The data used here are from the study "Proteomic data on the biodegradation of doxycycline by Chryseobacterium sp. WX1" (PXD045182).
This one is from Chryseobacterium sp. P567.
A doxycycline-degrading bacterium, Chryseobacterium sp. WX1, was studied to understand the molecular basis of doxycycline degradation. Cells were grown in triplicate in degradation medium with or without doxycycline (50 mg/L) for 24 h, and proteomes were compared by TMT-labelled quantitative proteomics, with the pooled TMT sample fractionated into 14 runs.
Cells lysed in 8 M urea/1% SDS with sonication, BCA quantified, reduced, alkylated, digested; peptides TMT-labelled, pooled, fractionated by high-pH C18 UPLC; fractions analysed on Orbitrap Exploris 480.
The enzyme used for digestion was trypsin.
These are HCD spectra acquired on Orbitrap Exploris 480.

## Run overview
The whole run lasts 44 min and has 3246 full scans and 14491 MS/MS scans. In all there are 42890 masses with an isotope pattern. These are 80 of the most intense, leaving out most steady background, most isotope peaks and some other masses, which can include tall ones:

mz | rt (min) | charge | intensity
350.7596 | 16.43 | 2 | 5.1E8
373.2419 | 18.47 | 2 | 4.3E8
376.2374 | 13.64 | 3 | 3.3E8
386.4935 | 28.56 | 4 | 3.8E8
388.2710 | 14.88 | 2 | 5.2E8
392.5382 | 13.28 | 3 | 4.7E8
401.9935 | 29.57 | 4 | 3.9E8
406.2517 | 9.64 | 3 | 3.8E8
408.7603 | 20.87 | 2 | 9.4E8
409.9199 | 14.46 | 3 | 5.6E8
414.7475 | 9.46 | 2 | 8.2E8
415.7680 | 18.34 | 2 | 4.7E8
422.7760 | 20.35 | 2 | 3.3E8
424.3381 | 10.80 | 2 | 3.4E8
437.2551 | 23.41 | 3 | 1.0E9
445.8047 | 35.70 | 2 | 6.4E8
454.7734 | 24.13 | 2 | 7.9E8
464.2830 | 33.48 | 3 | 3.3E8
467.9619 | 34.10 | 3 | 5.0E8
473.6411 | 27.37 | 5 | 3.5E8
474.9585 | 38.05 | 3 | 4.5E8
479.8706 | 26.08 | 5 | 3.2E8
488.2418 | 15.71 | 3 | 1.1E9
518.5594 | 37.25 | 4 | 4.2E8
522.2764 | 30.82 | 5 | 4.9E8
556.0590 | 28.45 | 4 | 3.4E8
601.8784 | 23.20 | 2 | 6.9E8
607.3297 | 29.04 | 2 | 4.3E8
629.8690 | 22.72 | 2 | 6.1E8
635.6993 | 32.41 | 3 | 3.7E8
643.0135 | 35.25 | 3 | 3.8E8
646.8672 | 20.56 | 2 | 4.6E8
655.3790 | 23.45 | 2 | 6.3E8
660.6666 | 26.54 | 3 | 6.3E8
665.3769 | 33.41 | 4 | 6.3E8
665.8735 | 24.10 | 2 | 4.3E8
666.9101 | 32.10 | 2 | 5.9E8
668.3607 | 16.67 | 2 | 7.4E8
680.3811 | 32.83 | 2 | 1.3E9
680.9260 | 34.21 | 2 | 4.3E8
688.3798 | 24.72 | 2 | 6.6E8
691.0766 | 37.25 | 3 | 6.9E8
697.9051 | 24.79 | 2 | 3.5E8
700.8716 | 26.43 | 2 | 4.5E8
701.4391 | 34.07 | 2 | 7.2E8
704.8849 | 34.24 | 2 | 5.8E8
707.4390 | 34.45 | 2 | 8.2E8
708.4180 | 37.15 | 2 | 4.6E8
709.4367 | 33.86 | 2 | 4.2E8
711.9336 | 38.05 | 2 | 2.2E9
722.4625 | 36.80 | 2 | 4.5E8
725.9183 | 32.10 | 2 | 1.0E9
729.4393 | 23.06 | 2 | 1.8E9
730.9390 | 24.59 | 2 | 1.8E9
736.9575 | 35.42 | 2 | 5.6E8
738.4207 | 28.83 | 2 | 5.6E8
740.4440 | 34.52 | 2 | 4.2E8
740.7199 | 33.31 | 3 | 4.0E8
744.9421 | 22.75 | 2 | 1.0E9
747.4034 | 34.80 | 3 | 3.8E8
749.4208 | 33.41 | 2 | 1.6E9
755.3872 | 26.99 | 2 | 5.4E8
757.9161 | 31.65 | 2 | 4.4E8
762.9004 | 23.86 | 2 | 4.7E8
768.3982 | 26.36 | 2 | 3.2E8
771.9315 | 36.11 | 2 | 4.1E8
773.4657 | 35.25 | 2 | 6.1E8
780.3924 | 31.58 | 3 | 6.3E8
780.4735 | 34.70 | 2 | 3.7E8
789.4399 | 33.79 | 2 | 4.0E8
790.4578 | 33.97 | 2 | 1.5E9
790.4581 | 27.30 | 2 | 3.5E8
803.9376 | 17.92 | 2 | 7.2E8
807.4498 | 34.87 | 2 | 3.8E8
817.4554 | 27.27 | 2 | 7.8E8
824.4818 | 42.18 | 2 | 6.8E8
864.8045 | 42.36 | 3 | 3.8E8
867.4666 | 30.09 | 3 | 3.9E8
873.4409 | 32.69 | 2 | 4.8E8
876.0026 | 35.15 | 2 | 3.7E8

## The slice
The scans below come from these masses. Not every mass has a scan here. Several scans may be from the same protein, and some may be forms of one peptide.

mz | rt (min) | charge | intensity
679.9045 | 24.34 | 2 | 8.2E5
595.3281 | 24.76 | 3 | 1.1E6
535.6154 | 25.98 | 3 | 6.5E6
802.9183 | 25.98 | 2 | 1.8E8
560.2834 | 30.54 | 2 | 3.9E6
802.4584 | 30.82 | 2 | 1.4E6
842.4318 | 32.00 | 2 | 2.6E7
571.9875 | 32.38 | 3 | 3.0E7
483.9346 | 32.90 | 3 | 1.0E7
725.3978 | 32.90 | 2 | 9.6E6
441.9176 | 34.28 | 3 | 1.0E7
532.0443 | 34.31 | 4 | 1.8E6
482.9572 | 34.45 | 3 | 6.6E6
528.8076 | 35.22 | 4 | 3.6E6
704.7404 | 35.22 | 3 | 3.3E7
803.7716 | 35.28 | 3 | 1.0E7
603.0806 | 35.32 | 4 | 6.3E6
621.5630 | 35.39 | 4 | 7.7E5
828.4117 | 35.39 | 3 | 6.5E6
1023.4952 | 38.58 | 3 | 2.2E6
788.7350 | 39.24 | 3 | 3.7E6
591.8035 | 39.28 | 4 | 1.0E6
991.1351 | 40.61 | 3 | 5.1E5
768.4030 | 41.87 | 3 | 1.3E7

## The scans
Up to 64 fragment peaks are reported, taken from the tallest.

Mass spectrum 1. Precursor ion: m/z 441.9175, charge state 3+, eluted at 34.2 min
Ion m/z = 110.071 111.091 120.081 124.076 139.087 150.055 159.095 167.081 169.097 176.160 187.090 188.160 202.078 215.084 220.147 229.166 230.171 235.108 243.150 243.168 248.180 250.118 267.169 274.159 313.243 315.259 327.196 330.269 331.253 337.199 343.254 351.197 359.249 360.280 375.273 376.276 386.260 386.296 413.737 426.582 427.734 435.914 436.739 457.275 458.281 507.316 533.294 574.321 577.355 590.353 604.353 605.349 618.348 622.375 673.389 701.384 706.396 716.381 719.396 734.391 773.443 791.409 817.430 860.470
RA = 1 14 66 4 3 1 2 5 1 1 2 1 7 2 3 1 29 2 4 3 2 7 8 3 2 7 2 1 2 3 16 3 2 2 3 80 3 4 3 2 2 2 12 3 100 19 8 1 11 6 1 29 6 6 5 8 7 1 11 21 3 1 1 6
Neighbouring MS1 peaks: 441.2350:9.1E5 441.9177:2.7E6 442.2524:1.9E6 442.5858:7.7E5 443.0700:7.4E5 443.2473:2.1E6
Peak annotations:
* 376.276 = y1
* 507.316 = y2
* 590.353 = y3
* 719.396 = y4
* 343.254 = b1
* 458.281 = b2
* 605.349 = b3
* 734.391 = b4
* 817.430 = b5
* 359.249 = y1-NH3
* 701.384 = y4-H2O
* 351.197 = y4-H2O++
* 716.381 = b4-H2O
* 315.259 = a1
* 577.355 = a3
* 706.396 = a4
* 435.914 = prec-H2O+++
* 187.090 = int. T[Dehydrated]M-CO
* 215.084 = int. T[Dehydrated]M
* 120.081 = imm. F
* 230.171 = cleaved tag
ID: [TMT6plex]-IDFET[Dehydrated]MK[TMT6plex]
Conf.: strong
Close rivals: none found

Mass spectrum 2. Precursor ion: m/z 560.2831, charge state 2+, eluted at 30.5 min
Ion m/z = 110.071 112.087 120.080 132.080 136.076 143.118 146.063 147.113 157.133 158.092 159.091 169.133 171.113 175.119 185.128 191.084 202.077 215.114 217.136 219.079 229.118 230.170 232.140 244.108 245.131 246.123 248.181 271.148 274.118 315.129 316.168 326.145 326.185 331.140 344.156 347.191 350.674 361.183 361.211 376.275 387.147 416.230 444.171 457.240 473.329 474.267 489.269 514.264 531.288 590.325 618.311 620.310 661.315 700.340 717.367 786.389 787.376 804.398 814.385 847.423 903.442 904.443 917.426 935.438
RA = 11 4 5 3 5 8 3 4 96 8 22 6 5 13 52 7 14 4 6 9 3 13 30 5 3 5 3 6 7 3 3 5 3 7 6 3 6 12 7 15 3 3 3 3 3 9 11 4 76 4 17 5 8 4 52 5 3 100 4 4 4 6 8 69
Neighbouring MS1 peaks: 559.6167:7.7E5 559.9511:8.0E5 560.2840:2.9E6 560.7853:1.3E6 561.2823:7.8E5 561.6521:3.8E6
Peak annotations:
* 175.119 = y1
* 232.140 = y2
* 361.183 = y3
* 474.267 = y4
* 531.288 = y5
* 717.367 = y6
* 804.398 = y7
* 935.438 = y8
* 185.128 = b2
* 316.168 = b3
* 158.092 = y1-NH3
* 215.114 = y2-NH3
* 344.156 = y3-NH3
* 457.240 = y4-NH3
* 514.264 = y5-NH3
* 700.340 = y6-NH3
* 350.674 = y6-NH3++
* 786.389 = y7-H2O
* 787.376 = y7-NH3
* 917.426 = y8-H2O
* 157.133 = a2
* 143.118 = int. GI-CO
* 171.113 = int. GI
* 191.084 = int. MS-CO
* 217.136 = int. LM-CO
* 219.079 = int. MS
* 244.108 = int. WG
* 245.131 = int. LM
* 246.123 = int. SW-CO
* 274.118 = int. SW
* 331.140 = int. SWG
* 112.087 = imm. R-NH3
* 159.091 = imm. W
ID: ALMSWGIEGR
Conf.: very strong
Close rivals: none found

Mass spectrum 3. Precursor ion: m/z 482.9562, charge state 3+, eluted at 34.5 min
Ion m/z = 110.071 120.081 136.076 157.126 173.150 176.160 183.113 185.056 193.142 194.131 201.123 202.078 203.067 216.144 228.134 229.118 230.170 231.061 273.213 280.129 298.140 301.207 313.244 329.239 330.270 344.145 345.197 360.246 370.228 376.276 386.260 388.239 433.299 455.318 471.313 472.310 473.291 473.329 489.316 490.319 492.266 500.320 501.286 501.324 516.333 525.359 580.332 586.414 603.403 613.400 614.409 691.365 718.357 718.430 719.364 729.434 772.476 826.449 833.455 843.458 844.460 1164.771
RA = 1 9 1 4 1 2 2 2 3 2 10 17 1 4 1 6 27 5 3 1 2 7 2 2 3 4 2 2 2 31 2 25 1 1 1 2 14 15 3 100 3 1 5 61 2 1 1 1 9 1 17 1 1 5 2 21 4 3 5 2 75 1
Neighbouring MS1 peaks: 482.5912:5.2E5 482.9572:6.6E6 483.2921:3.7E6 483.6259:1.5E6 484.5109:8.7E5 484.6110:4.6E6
Peak annotations:
* 376.276 = y1
* 490.319 = y2
* 603.403 = y3
* 718.430 = y4
* 833.455 = y5
* 301.207 = b1
* 388.239 = b2
* 501.324 = b3
* 614.409 = b4
* 729.434 = b5
* 844.460 = b6
* 472.310 = y2-H2O
* 473.291 = y2-NH3
* 370.228 = b2-H2O
* 826.449 = b6-H2O
* 273.213 = a1
* 360.246 = a2
* 473.329 = a3
* 586.414 = a4
* 183.113 = int. SI-H2O
* 201.123 = int. SI
* 203.067 = int. DN[Deamidated]-CO
* 228.134 = int. IN
* 229.118 = int. LD
* 231.061 = int. DN[Deamidated]
* 344.145 = int. LDN[Deamidated]
* 230.170 = cleaved tag
ID: [TMT6plex]-ASILDN[Deamidated]INK[TMT6plex]
Conf.: very strong
Close rivals: none found

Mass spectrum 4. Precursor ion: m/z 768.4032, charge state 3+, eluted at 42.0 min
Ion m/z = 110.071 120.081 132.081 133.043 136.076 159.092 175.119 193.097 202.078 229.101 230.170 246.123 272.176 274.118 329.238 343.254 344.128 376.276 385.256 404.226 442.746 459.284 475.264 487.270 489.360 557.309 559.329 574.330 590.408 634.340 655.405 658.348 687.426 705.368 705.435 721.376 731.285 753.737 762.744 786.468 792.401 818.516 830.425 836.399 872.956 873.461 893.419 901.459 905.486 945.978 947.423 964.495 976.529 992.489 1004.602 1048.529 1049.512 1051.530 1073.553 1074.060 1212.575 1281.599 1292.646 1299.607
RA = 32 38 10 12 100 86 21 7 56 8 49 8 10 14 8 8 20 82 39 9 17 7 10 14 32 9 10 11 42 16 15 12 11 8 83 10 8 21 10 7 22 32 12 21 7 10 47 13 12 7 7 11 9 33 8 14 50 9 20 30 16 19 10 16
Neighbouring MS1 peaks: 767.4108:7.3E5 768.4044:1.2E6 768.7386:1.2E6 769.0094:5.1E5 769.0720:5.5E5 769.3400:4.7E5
Peak annotations:
* 376.276 = y1
* 489.360 = y2
* 590.408 = y3
* 705.435 = y4
* 818.516 = y5
* 1004.602 = y6
* 487.270 = b2
* 634.340 = b3
* 721.376 = b4
* 836.399 = b5
* 893.419 = b6
* 992.489 = b7
* 1049.512 = b8
* 1212.575 = b9
* 1299.607 = b10
* 687.426 = y4-H2O
* 964.495 = y15-NH3++
* 1281.599 = b10-H2O
* 246.123 = int. SW-CO
* 274.118 = int. SW
* 120.081 = imm. F
* 136.076 = imm. Y
* 159.092 = imm. W
* 230.170 = cleaved tag
ID: [TMT6plex]-EQFSDGVGYSWIDTLK[TMT6plex]
Conf.: very strong
Close rivals: none found

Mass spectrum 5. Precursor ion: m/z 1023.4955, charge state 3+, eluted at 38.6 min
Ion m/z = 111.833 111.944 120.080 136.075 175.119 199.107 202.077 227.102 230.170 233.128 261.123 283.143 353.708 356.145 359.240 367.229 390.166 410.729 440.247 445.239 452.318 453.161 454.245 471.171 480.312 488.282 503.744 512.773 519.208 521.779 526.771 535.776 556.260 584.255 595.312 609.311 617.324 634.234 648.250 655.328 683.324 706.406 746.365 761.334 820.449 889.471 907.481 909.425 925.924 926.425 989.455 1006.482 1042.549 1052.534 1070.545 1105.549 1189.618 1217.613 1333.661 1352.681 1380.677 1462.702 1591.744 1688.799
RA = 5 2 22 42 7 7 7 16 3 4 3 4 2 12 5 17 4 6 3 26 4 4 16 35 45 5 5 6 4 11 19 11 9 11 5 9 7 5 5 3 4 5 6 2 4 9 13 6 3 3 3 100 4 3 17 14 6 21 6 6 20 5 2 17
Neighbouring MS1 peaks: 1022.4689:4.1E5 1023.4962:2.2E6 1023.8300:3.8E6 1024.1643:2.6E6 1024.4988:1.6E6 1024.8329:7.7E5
Peak annotations:
* 175.119 = y1
* 359.240 = y3
* 488.282 = y4
* 617.324 = y5
* 746.365 = y6
* 909.425 = y7
* 1006.482 = y8
* 503.744 = y8++
* 1105.549 = y9
* 1333.661 = y11
* 1462.702 = y12
* 1591.744 = y13
* 1688.799 = y14
* 926.425 = y15++
* 367.229 = b1
* 480.312 = b2
* 706.406 = b4
* 353.708 = b4++
* 820.449 = b6
* 410.729 = b6++
* 907.481 = b7
* 454.245 = b7++
* 1070.545 = b8
* 535.776 = b8++
* 1217.613 = b9
* 609.311 = b9++
* 1380.677 = b10
* 925.924 = b14++
* 989.455 = y8-NH3
* 889.471 = b7-H2O
* 445.239 = b7-H2O++
* 1052.534 = b8-H2O
* 526.771 = b8-H2O++
* 452.318 = a2
* 1042.549 = a8
* 1189.618 = a9
* 1352.681 = a10
* 199.107 = int. PE-CO
* 227.102 = int. PE
* 233.128 = int. YP-CO
* 261.123 = int. YP
* 356.145 = int. PEE
* 390.166 = int. YPE
* 471.171 = int. PEED
* 519.208 = int. YPEE
* 584.255 = int. PEEDL
* 648.250 = int. PYQ[Deamidated]EE
* 683.324 = int. PEEDLV
* 761.334 = int. PYQ[Deamidated]EEI
* 120.080 = imm. F
* 136.075 = imm. Y
* 230.170 = cleaved tag
ID: [TMT6plex]-HIPEGGSYFYPEEDLVPYQ[Deamidated]EEIAR
Conf.: very strong
Close rivals: none found

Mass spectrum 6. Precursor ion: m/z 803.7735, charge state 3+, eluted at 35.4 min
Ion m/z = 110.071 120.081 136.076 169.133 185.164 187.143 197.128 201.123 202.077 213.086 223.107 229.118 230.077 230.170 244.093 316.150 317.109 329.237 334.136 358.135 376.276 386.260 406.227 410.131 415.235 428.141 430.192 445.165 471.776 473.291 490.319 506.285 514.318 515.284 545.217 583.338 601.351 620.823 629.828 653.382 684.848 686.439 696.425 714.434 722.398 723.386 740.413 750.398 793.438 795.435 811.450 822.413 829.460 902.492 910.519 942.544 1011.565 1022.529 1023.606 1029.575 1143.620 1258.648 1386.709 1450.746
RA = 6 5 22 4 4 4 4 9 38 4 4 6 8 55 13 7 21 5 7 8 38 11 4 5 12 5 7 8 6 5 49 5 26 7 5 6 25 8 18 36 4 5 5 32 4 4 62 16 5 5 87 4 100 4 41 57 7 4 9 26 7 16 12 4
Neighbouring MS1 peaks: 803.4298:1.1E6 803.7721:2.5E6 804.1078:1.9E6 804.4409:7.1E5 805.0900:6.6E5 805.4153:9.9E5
Peak annotations:
* 376.276 = y1
* 490.319 = y2
* 653.382 = y3
* 740.413 = y4
* 811.450 = y5
* 406.227 = y5++
* 910.519 = y6
* 1023.606 = y7
* 386.260 = b2
* 514.318 = b3
* 601.351 = b4
* 714.434 = b5
* 829.460 = b6
* 942.544 = b7
* 1029.575 = b8
* 1143.620 = b9
* 1258.648 = b10
* 1386.709 = b11
* 473.291 = y2-NH3
* 722.398 = y4-H2O
* 723.386 = y4-NH3
* 793.438 = y5-H2O
* 1450.746 = y11-NH3
* 583.338 = b4-H2O
* 696.425 = b5-H2O
* 1011.565 = b8-H2O
* 686.439 = a5
* 201.123 = int. SL
* 229.118 = int. LD
* 230.077 = int. ND
* 244.093 = int. DQ
* 316.150 = int. SLD
* 317.109 = int. SND
* 358.135 = int. NDQ
* 430.192 = int. DLSN
* 445.165 = int. SNDQ
* 136.076 = imm. Y
* 230.170 = cleaved tag
ID: [TMT6plex]-GVQSLDLSNDQLVASYNK[TMT6plex]
Conf.: very strong
Close rivals: none found

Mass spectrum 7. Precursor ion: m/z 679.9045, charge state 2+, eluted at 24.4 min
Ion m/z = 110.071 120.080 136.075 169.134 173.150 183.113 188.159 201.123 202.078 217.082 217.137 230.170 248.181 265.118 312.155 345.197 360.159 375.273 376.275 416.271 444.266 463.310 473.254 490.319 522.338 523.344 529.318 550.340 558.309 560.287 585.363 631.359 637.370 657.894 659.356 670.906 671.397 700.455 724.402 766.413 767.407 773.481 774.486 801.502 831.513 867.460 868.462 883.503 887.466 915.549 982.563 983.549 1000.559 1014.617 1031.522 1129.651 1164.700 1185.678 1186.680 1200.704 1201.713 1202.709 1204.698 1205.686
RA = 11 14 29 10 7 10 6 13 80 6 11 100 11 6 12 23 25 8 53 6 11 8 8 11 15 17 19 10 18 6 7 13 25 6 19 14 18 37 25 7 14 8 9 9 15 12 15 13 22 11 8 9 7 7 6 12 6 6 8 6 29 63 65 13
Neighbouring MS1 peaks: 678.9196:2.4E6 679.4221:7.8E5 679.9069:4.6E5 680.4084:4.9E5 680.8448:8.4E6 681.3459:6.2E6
Peak annotations:
* 376.275 = y1
* 490.319 = y2
* 700.455 = y4
* 801.502 = y5
* 915.549 = y6
* 1014.617 = y7
* 345.197 = b1
* 444.266 = b2
* 558.309 = b3
* 659.356 = b4
* 416.271 = a2
* 631.359 = a4
* 670.906 = prec-H2O++
* 671.397 = prec-NH3++
* 230.170 = cleaved tag
ID: [TMT6plex]-DVNTPLNK[TMT6plex]
Conf.: very strong
Close rivals: none found

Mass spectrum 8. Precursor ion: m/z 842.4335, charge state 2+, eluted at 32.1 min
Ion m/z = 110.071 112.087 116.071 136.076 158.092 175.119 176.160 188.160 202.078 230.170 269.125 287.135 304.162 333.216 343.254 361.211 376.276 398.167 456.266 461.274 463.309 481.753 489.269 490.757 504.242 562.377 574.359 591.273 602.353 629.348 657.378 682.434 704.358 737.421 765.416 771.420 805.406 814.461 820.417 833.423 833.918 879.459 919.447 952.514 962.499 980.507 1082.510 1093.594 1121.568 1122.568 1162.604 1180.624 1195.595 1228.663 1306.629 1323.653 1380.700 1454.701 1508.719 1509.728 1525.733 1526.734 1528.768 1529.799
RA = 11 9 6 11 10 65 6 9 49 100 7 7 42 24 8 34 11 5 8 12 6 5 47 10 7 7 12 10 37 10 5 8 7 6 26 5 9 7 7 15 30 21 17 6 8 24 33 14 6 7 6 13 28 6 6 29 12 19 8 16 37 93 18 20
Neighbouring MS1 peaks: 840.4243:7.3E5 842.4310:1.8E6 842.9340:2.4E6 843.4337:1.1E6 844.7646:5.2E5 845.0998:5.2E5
Peak annotations:
* 175.119 = y1
* 304.162 = y2
* 504.242 = y4
* 591.273 = y5
* 704.358 = y6
* 805.406 = y7
* 919.447 = y8
* 1082.510 = y9
* 1195.595 = y10
* 1323.653 = y11
* 361.211 = b1
* 489.269 = b2
* 602.353 = b3
* 765.416 = b4
* 879.459 = b5
* 980.507 = b6
* 1093.594 = b7
* 1180.624 = b8
* 1380.700 = b10
* 158.092 = y1-NH3
* 287.135 = y2-NH3
* 1306.629 = y11-NH3
* 962.499 = b6-H2O
* 1162.604 = b8-H2O
* 333.216 = a1
* 461.274 = a2
* 574.359 = a3
* 737.421 = a4
* 952.514 = a6
* 833.423 = prec-H2O++
* 833.918 = prec-NH3++
* 112.087 = imm. R-NH3
* 136.076 = imm. Y
* 230.170 = cleaved tag
ID: [TMT6plex]-MQLYNTLSAEER
Conf.: very strong
Close rivals: none found

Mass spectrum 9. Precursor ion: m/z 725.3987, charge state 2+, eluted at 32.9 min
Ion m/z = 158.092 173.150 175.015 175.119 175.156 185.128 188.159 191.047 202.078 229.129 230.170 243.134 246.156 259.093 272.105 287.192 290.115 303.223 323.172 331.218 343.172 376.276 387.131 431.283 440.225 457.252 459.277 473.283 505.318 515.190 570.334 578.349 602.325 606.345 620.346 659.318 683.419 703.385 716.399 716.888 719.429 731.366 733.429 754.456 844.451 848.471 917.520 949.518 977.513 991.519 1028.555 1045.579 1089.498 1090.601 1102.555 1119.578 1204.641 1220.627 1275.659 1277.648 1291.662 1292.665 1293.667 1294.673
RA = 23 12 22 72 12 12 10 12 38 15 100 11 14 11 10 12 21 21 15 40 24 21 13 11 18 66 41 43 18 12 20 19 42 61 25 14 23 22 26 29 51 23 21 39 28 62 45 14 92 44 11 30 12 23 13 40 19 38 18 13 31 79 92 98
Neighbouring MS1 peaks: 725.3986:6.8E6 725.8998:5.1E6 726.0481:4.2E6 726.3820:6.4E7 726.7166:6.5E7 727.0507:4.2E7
Peak annotations:
* 175.119 = y1
* 246.156 = y2
* 473.283 = y4
* 602.325 = y5
* 731.366 = y6
* 844.451 = y7
* 991.519 = y8
* 1119.578 = y9
* 331.218 = b1
* 459.277 = b2
* 606.345 = b3
* 719.429 = b4
* 848.471 = b5
* 977.513 = b6
* 1090.601 = b7
* 1204.641 = b8
* 158.092 = y1-NH3
* 229.129 = y2-NH3
* 343.172 = y3-NH3
* 1102.555 = y9-NH3
* 303.223 = a1
* 431.283 = a2
* 578.349 = a3
* 949.518 = a6
* 716.399 = prec-H2O++
* 716.888 = prec-NH3++
* 243.134 = int. IE
* 259.093 = int. EE
* 230.170 = cleaved tag
ID: [TMT6plex]-TQFIEELNAR
Conf.: very strong
Close rivals: none found

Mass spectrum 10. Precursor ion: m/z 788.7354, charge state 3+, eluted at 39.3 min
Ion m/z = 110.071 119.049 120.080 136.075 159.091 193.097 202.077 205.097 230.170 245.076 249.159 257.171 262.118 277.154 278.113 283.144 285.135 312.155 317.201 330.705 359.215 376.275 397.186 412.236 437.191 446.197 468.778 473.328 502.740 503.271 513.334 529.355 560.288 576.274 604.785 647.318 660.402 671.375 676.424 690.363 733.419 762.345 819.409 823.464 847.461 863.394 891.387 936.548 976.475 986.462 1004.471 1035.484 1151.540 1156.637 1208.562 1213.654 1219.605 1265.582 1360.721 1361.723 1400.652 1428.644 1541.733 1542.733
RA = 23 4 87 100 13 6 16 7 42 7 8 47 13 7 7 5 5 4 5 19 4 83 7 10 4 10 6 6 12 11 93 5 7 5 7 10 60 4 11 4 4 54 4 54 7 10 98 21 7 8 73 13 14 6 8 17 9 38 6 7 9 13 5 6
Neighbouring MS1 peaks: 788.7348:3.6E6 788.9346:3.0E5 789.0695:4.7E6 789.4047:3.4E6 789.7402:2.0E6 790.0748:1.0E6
Peak annotations:
* 376.275 = y1
* 513.334 = y2
* 257.171 = y2++
* 660.402 = y3
* 330.705 = y3++
* 823.464 = y4
* 412.236 = y4++
* 936.548 = y5
* 468.778 = y5++
* 1156.637 = y7
* 1213.654 = y8
* 1360.721 = y9
* 317.201 = b1
* 560.288 = b4
* 647.318 = b5
* 762.345 = b6
* 891.387 = b7
* 1004.471 = b8
* 1151.540 = b9
* 1208.562 = b10
* 1265.582 = b11
* 1428.644 = b12
* 1541.733 = b13
* 986.462 = b8-H2O
* 863.394 = a7
* 976.475 = a8
* 1400.652 = a12
* 205.097 = int. FG
* 245.076 = int. DE
* 249.159 = int. YL-CO
* 262.118 = int. FGG
* 277.154 = int. YL
* 278.113 = int. GGY
* 285.135 = int. FH
* 110.071 = imm. H
* 120.080 = imm. F
* 136.075 = imm. Y
* 230.170 = cleaved tag
* 1361.723 = y9 isotope
* 1542.733 = b13 isotope
ID: [TMT6plex]-SGEGSDELFGGYLYFHK[TMT6plex]
Conf.: very strong
Close rivals: none found

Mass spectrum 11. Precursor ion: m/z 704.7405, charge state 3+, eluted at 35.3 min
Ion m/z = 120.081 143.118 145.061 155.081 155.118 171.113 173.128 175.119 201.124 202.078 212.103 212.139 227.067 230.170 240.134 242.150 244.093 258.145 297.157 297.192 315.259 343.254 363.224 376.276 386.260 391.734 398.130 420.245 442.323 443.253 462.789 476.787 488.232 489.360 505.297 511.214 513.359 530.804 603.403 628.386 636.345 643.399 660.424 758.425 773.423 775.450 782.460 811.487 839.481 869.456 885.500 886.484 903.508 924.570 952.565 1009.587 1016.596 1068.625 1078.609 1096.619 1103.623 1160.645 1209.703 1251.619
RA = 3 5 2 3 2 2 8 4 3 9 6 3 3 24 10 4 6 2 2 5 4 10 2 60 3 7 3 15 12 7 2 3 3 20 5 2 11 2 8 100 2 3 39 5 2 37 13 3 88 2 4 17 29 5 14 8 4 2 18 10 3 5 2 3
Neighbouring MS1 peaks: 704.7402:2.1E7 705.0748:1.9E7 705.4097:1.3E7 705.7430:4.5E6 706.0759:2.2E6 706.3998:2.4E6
Peak annotations:
* 376.276 = y1
* 489.360 = y2
* 603.403 = y3
* 660.424 = y4
* 775.450 = y5
* 903.508 = y6
* 1016.596 = y7
* 1103.623 = y8
* 1160.645 = y9
* 343.254 = b1
* 442.323 = b2
* 513.359 = b3
* 628.386 = b4
* 782.460 = b6
* 839.481 = b7
* 952.565 = b8
* 1009.587 = b9
* 1096.619 = b10
* 1209.703 = b11
* 643.399 = y4-NH3
* 758.425 = y5-NH3
* 886.484 = y6-NH3
* 443.253 = y6-H2O++
* 1078.609 = b10-H2O
* 315.259 = a1
* 811.487 = a7
* 924.570 = a8
* 1068.625 = a10
* 143.118 = int. VA-CO
* 145.061 = int. GS
* 155.081 = int. PG
* 171.113 = int. VA
* 173.128 = int. SI-CO
* 201.124 = int. SI
* 212.103 = int. PGG
* 240.134 = int. IGS-H2O
* 242.150 = int. IQ
* 244.093 = int. QD
* 258.145 = int. IGS
* 230.170 = cleaved tag
ID: [TMT6plex]-LVADPGGIGSIQDGNIK[TMT6plex]
Conf.: very strong
Close rivals: none found

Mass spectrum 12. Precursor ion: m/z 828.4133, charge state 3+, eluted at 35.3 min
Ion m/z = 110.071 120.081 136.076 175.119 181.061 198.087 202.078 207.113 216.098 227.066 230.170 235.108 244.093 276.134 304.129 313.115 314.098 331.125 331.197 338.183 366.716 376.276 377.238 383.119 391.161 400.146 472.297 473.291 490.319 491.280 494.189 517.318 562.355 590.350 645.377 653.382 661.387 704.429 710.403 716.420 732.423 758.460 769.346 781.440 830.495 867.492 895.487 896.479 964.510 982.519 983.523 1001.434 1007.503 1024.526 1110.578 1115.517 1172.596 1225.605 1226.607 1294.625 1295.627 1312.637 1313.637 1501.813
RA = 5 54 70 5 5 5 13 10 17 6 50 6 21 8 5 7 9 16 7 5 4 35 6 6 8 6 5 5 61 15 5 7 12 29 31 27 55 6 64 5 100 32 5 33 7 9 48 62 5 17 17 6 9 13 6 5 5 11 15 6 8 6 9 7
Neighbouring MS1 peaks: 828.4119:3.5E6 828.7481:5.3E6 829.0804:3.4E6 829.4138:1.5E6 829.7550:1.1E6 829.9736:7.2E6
Peak annotations:
* 376.276 = y1
* 490.319 = y2
* 653.382 = y3
* 710.403 = y4
* 781.440 = y5
* 1024.526 = y7
* 377.238 = b1
* 491.280 = b2
* 590.350 = b3
* 661.387 = b4
* 732.423 = b5
* 895.487 = b6
* 982.519 = b7
* 1110.578 = b8
* 1225.605 = b9
* 1312.637 = b10
* 473.291 = y2-NH3
* 1007.503 = y7-NH3
* 964.510 = b7-H2O
* 1294.625 = b10-H2O
* 562.355 = a3
* 704.429 = a5
* 867.492 = a6
* 198.087 = int. SQ-H2O
* 207.113 = int. AY-CO
* 216.098 = int. SQ
* 235.108 = int. AY
* 244.093 = int. QD
* 276.134 = int. FQ
* 313.115 = int. SQD-H2O
* 331.125 = int. SQD
* 391.161 = int. FQD
* 494.189 = int. YSQD
* 120.081 = imm. F
* 136.076 = imm. Y
* 230.170 = cleaved tag
* 983.523 = b7 isotope
* 1226.607 = b9 isotope
* 1295.627 = b10-H2O isotope
* 1313.637 = b10 isotope
ID: [TMT6plex]-FNVAAYSQDSFQDAGYNK[TMT6plex]
Conf.: very strong
Close rivals: none found

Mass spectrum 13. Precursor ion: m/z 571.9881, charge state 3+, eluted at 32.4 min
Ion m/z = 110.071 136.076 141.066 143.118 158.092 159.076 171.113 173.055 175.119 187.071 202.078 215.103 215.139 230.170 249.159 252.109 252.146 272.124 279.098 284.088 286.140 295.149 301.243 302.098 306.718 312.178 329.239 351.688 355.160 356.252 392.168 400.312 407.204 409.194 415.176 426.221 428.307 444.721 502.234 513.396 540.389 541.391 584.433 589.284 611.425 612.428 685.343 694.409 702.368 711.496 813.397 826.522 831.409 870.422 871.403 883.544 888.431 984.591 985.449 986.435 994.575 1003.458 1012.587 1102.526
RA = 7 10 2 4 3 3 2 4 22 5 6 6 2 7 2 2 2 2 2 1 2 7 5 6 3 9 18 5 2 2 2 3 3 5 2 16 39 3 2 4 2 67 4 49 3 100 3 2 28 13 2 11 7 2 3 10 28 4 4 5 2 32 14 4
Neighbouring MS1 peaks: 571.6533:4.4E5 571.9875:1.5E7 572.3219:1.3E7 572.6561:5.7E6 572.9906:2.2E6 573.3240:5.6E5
Peak annotations:
* 175.119 = y1
* 312.178 = y2
* 426.221 = y3
* 589.284 = y4
* 295.149 = y4++
* 702.368 = y5
* 351.688 = y5++
* 831.409 = y6
* 888.431 = y7
* 444.721 = y7++
* 1003.458 = y8
* 502.234 = y8++
* 1102.526 = y9
* 329.239 = b1
* 428.307 = b2
* 541.391 = b3
* 612.428 = b4
* 711.496 = b5
* 826.522 = b6
* 883.544 = b7
* 1012.587 = b8
* 158.092 = y1-NH3
* 409.194 = y3-NH3
* 685.343 = y5-NH3
* 813.397 = y6-H2O
* 407.204 = y6-H2O++
* 870.422 = y7-H2O
* 871.403 = y7-NH3
* 985.449 = y8-H2O
* 986.435 = y8-NH3
* 994.575 = b8-H2O
* 301.243 = a1
* 400.312 = a2
* 513.396 = a3
* 584.433 = a4
* 984.591 = a8
* 143.118 = int. AV-CO
* 159.076 = int. GE-CO
* 171.113 = int. AV
* 173.055 = int. N[Deamidated]G
* 187.071 = int. GE
* 215.103 = int. VN[Deamidated]
* 252.109 = int. NH
* 272.124 = int. VN[Deamidated]G
* 284.088 = int. N[Deamidated]GE-H2O
* 286.140 = int. AVN[Deamidated]
* 302.098 = int. N[Deamidated]GE
* 415.176 = int. YNH
* 110.071 = imm. H
* 136.076 = imm. Y
* 230.170 = cleaved tag
ID: [TMT6plex]-VVLAVN[Deamidated]GEIYNHR
Conf.: very strong
Close rivals: none found

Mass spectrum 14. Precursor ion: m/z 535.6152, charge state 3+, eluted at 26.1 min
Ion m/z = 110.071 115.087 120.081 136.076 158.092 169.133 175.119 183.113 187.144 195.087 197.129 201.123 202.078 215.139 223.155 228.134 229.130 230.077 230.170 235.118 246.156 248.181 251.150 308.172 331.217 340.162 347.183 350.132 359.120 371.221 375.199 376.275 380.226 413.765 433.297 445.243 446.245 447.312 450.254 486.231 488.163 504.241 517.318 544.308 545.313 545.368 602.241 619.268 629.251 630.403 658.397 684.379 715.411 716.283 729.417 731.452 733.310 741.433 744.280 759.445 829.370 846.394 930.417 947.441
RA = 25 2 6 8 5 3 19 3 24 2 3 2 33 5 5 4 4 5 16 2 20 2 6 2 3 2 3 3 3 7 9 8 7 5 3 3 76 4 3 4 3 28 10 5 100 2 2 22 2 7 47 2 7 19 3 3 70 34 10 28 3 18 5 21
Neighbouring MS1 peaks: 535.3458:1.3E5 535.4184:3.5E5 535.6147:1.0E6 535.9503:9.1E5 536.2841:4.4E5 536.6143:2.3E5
Peak annotations:
* 175.119 = y1
* 246.156 = y2
* 375.199 = y3
* 504.241 = y4
* 619.268 = y5
* 733.310 = y6
* 846.394 = y7
* 947.441 = y8
* 331.217 = b1
* 446.245 = b2
* 545.313 = b3
* 658.397 = b4
* 759.445 = b5
* 158.092 = y1-NH3
* 229.130 = y2-NH3
* 486.231 = y4-H2O
* 602.241 = y5-NH3
* 716.283 = y6-NH3
* 829.370 = y7-NH3
* 930.417 = y8-NH3
* 741.433 = b5-H2O
* 517.318 = a3
* 630.403 = a4
* 731.452 = a5
* 187.144 = int. IT-CO
* 197.129 = int. IT-H2O
* 215.139 = int. IT
* 228.134 = int. IN
* 230.077 = int. ND
* 359.120 = int. NDE
* 488.163 = int. NDEE
* 230.170 = cleaved tag
ID: [TMT6plex]-TDVITINDEEAR
Conf.: very strong
Close rivals: none found

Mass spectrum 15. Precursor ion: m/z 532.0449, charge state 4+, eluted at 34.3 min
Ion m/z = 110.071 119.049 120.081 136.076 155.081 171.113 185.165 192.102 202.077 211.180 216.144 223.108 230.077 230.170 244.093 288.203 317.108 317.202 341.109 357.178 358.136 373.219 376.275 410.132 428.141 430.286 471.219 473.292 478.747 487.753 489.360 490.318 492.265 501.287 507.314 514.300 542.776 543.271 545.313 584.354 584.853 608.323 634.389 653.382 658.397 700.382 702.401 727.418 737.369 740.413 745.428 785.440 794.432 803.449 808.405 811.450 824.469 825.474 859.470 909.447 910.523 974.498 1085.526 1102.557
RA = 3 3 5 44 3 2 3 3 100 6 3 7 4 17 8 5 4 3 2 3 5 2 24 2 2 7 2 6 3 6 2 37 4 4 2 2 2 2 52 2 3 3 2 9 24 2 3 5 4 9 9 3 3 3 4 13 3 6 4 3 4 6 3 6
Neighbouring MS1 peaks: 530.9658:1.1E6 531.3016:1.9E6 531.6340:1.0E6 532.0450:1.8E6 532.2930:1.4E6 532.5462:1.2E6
Relative to scan 6, this peptide measures about 284.15 Da lighter. The peaks in common include that scan's y1, y2, y3, y4, y5 and y6. Moved by the same mass: that scan's b4 to 317.202 (b1 here), b5 to 430.286 (b2 here), b6 to 545.313 (b3 here), b7 to 658.397 (b4 here), b8 to 745.428 (b5 here).
Peak annotations:
* 376.275 = y1
* 490.318 = y2
* 653.382 = y3
* 740.413 = y4
* 811.450 = y5
* 910.523 = y6
* 317.202 = b1
* 430.286 = b2
* 545.313 = b3
* 658.397 = b4
* 745.428 = b5
* 859.470 = b6
* 974.498 = b7
* 1102.557 = b8
* 473.292 = y2-NH3
* 794.432 = y5-NH3
* 727.418 = b5-H2O
* 1085.526 = b8-NH3
* 171.113 = int. VA
* 230.077 = int. ND
* 244.093 = int. DQ
* 317.108 = int. SND
* 357.178 = int. DQL
* 358.136 = int. NDQ
* 471.219 = int. NDQL
* 136.076 = imm. Y
* 230.170 = cleaved tag
ID: [TMT6plex]-SLDLSNDQLVASYNK[TMT6plex]
Conf.: very strong
Close rivals: none found

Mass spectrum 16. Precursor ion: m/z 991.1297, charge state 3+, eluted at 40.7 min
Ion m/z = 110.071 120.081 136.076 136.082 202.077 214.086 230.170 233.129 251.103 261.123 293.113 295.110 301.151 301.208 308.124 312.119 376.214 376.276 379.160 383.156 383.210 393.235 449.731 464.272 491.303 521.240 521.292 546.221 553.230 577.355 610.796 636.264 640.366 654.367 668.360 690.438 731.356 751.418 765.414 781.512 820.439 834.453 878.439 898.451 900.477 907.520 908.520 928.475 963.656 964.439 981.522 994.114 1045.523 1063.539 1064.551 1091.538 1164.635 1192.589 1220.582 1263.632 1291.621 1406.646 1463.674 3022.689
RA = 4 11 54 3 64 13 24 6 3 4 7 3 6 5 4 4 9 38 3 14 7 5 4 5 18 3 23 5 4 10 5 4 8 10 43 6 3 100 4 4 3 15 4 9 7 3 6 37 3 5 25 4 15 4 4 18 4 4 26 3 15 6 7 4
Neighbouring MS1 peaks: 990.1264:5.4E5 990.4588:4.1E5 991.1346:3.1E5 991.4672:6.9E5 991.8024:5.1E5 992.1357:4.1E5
Peak annotations:
* 376.276 = y1
* 491.303 = y2
* 654.367 = y3
* 751.418 = y4
* 376.214 = y4++
* 898.451 = y5
* 449.731 = y5++
* 1045.523 = y6
* 393.235 = b1
* 521.292 = b2
* 668.360 = b3
* 765.414 = b4
* 928.475 = b5
* 1091.538 = b6
* 1220.582 = b7
* 1291.621 = b8
* 1406.646 = b9
* 1463.674 = b10
* 834.453 = y5-CH4SO
* 981.522 = y6-CH4SO
* 640.366 = a3
* 900.477 = a5
* 1063.539 = a6
* 1192.589 = a7
* 1263.632 = a8
* 233.129 = int. PY-CO
* 251.103 = int. YS
* 261.123 = int. PY
* 293.113 = int. YE
* 295.110 = int. FM[Oxidation]
* 301.151 = int. SNV
* 308.124 = int. GYS
* 553.230 = int. PYYE
* 120.081 = imm. F
* 136.076 = imm. Y
* 230.170 = cleaved tag
* 1064.551 = a6 isotope
ID: [TMT6plex]-YQFPYYEAN[Deamidated]GYSNVFM[Oxidation]PYDK[TMT6plex]
Conf.: strong
Close rivals: none found

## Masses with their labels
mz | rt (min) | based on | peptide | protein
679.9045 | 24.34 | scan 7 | [TMT6plex]-DVNTPLNK[TMT6plex] | TonB-dependent receptor (A0A411DKR3)
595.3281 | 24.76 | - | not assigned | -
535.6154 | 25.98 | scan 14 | [TMT6plex]-TDVITINDEEAR | Sugar kinase (A0A411DQR2)
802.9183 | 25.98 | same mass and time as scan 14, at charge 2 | [TMT6plex]-TDVITINDEEAR | Sugar kinase (A0A411DQR2)
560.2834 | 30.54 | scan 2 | ALMSWGIEGR | asparagine synthase (glutamine-hydrolyzing) (A0AAD0YZP2)
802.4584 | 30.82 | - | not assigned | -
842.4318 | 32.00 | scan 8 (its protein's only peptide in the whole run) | [TMT6plex]-MQLYNTLSAEER | trhO (rests on one peptide)
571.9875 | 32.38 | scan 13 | [TMT6plex]-VVLAVN[Deamidated]GEIYNHR | asparagine synthase (glutamine-hydrolyzing) (A0AAD0YZP2)
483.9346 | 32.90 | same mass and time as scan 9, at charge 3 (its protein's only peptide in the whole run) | [TMT6plex]-TQFIEELNAR | DUF853 family protein (A0AAD0YUZ5) (rests on one peptide)
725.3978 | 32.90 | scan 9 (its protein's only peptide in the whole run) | [TMT6plex]-TQFIEELNAR | DUF853 family protein (A0AAD0YUZ5) (rests on one peptide)
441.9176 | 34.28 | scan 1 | [TMT6plex]-IDFET[Dehydrated]MK[TMT6plex] | Sugar kinase (A0A411DQR2)
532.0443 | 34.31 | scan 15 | [TMT6plex]-SLDLSNDQLVASYNK[TMT6plex] | PDZ domain-containing protein (A0A411DNM0)
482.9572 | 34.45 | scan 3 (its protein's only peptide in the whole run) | [TMT6plex]-ASILDN[Deamidated]INK[TMT6plex] | Class I SAM-dependent methyltransferase (A0A411DS34) (rests on one peptide)
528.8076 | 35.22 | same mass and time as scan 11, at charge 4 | [TMT6plex]-LVADPGGIGSIQDGNIK[TMT6plex] | TonB-dependent receptor (A0A411DKR3)
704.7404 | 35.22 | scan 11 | [TMT6plex]-LVADPGGIGSIQDGNIK[TMT6plex] | TonB-dependent receptor (A0A411DKR3)
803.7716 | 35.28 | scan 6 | [TMT6plex]-GVQSLDLSNDQLVASYNK[TMT6plex] | PDZ domain-containing protein (A0A411DNM0)
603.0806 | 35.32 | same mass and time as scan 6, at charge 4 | [TMT6plex]-GVQSLDLSNDQLVASYNK[TMT6plex] | PDZ domain-containing protein (A0A411DNM0)
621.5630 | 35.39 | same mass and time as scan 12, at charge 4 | [TMT6plex]-FNVAAYSQDSFQDAGYNK[TMT6plex] | TonB-dependent receptor (A0A411DKR3)
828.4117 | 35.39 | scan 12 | [TMT6plex]-FNVAAYSQDSFQDAGYNK[TMT6plex] | TonB-dependent receptor (A0A411DKR3)
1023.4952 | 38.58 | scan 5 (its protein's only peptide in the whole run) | [TMT6plex]-HIPEGGSYFYPEEDLVPYQ[Deamidated]EEIAR | Erythromycin biosynthesis protein CIII-like C-terminal domain-containing protein (A0A411DKM4) (rests on one peptide)
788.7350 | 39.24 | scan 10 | [TMT6plex]-SGEGSDELFGGYLYFHK[TMT6plex] | asparagine synthase (glutamine-hydrolyzing) (A0AAD0YZP2)
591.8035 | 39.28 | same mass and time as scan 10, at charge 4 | [TMT6plex]-SGEGSDELFGGYLYFHK[TMT6plex] | asparagine synthase (glutamine-hydrolyzing) (A0AAD0YZP2)
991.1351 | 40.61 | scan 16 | [TMT6plex]-YQFPYYEAN[Deamidated]GYSNVFM[Oxidation]PYDK[TMT6plex] | TonB-dependent receptor (A0A411DKR3)
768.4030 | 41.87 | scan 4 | [TMT6plex]-EQFSDGVGYSWIDTLK[TMT6plex] | asparagine synthase (glutamine-hydrolyzing) (A0AAD0YZP2)

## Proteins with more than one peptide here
- Scans 1 and 14: 2 peptides of Sugar kinase (EU348_16525, A0A411DQR2, Chryseobacterium indologenes). These scans cover residues 167-178 and 253-259 of its 307 residues.
- Scans 2, 4, 10 and 13: 4 peptides of asparagine synthase (glutamine-hydrolyzing) (EG352_20065, A0AAD0YZP2, Chryseobacterium indologenes). These scans cover residues 70-82, 347-363, 392-401 and 453-468 of its 555 residues.
- Scans 6 and 15: 2 peptides of PDZ domain-containing protein (EU348_12490, A0A411DNM0, Chryseobacterium indologenes). These scans cover residues 305-322 of its 508 residues.
- Scans 7, 11, 12 and 16: 4 peptides of TonB-dependent receptor (EU348_07110, A0A411DKR3, Chryseobacterium indologenes). These scans cover residues 184-191, 199-216, 375-394 and 562-578 of its 716 residues.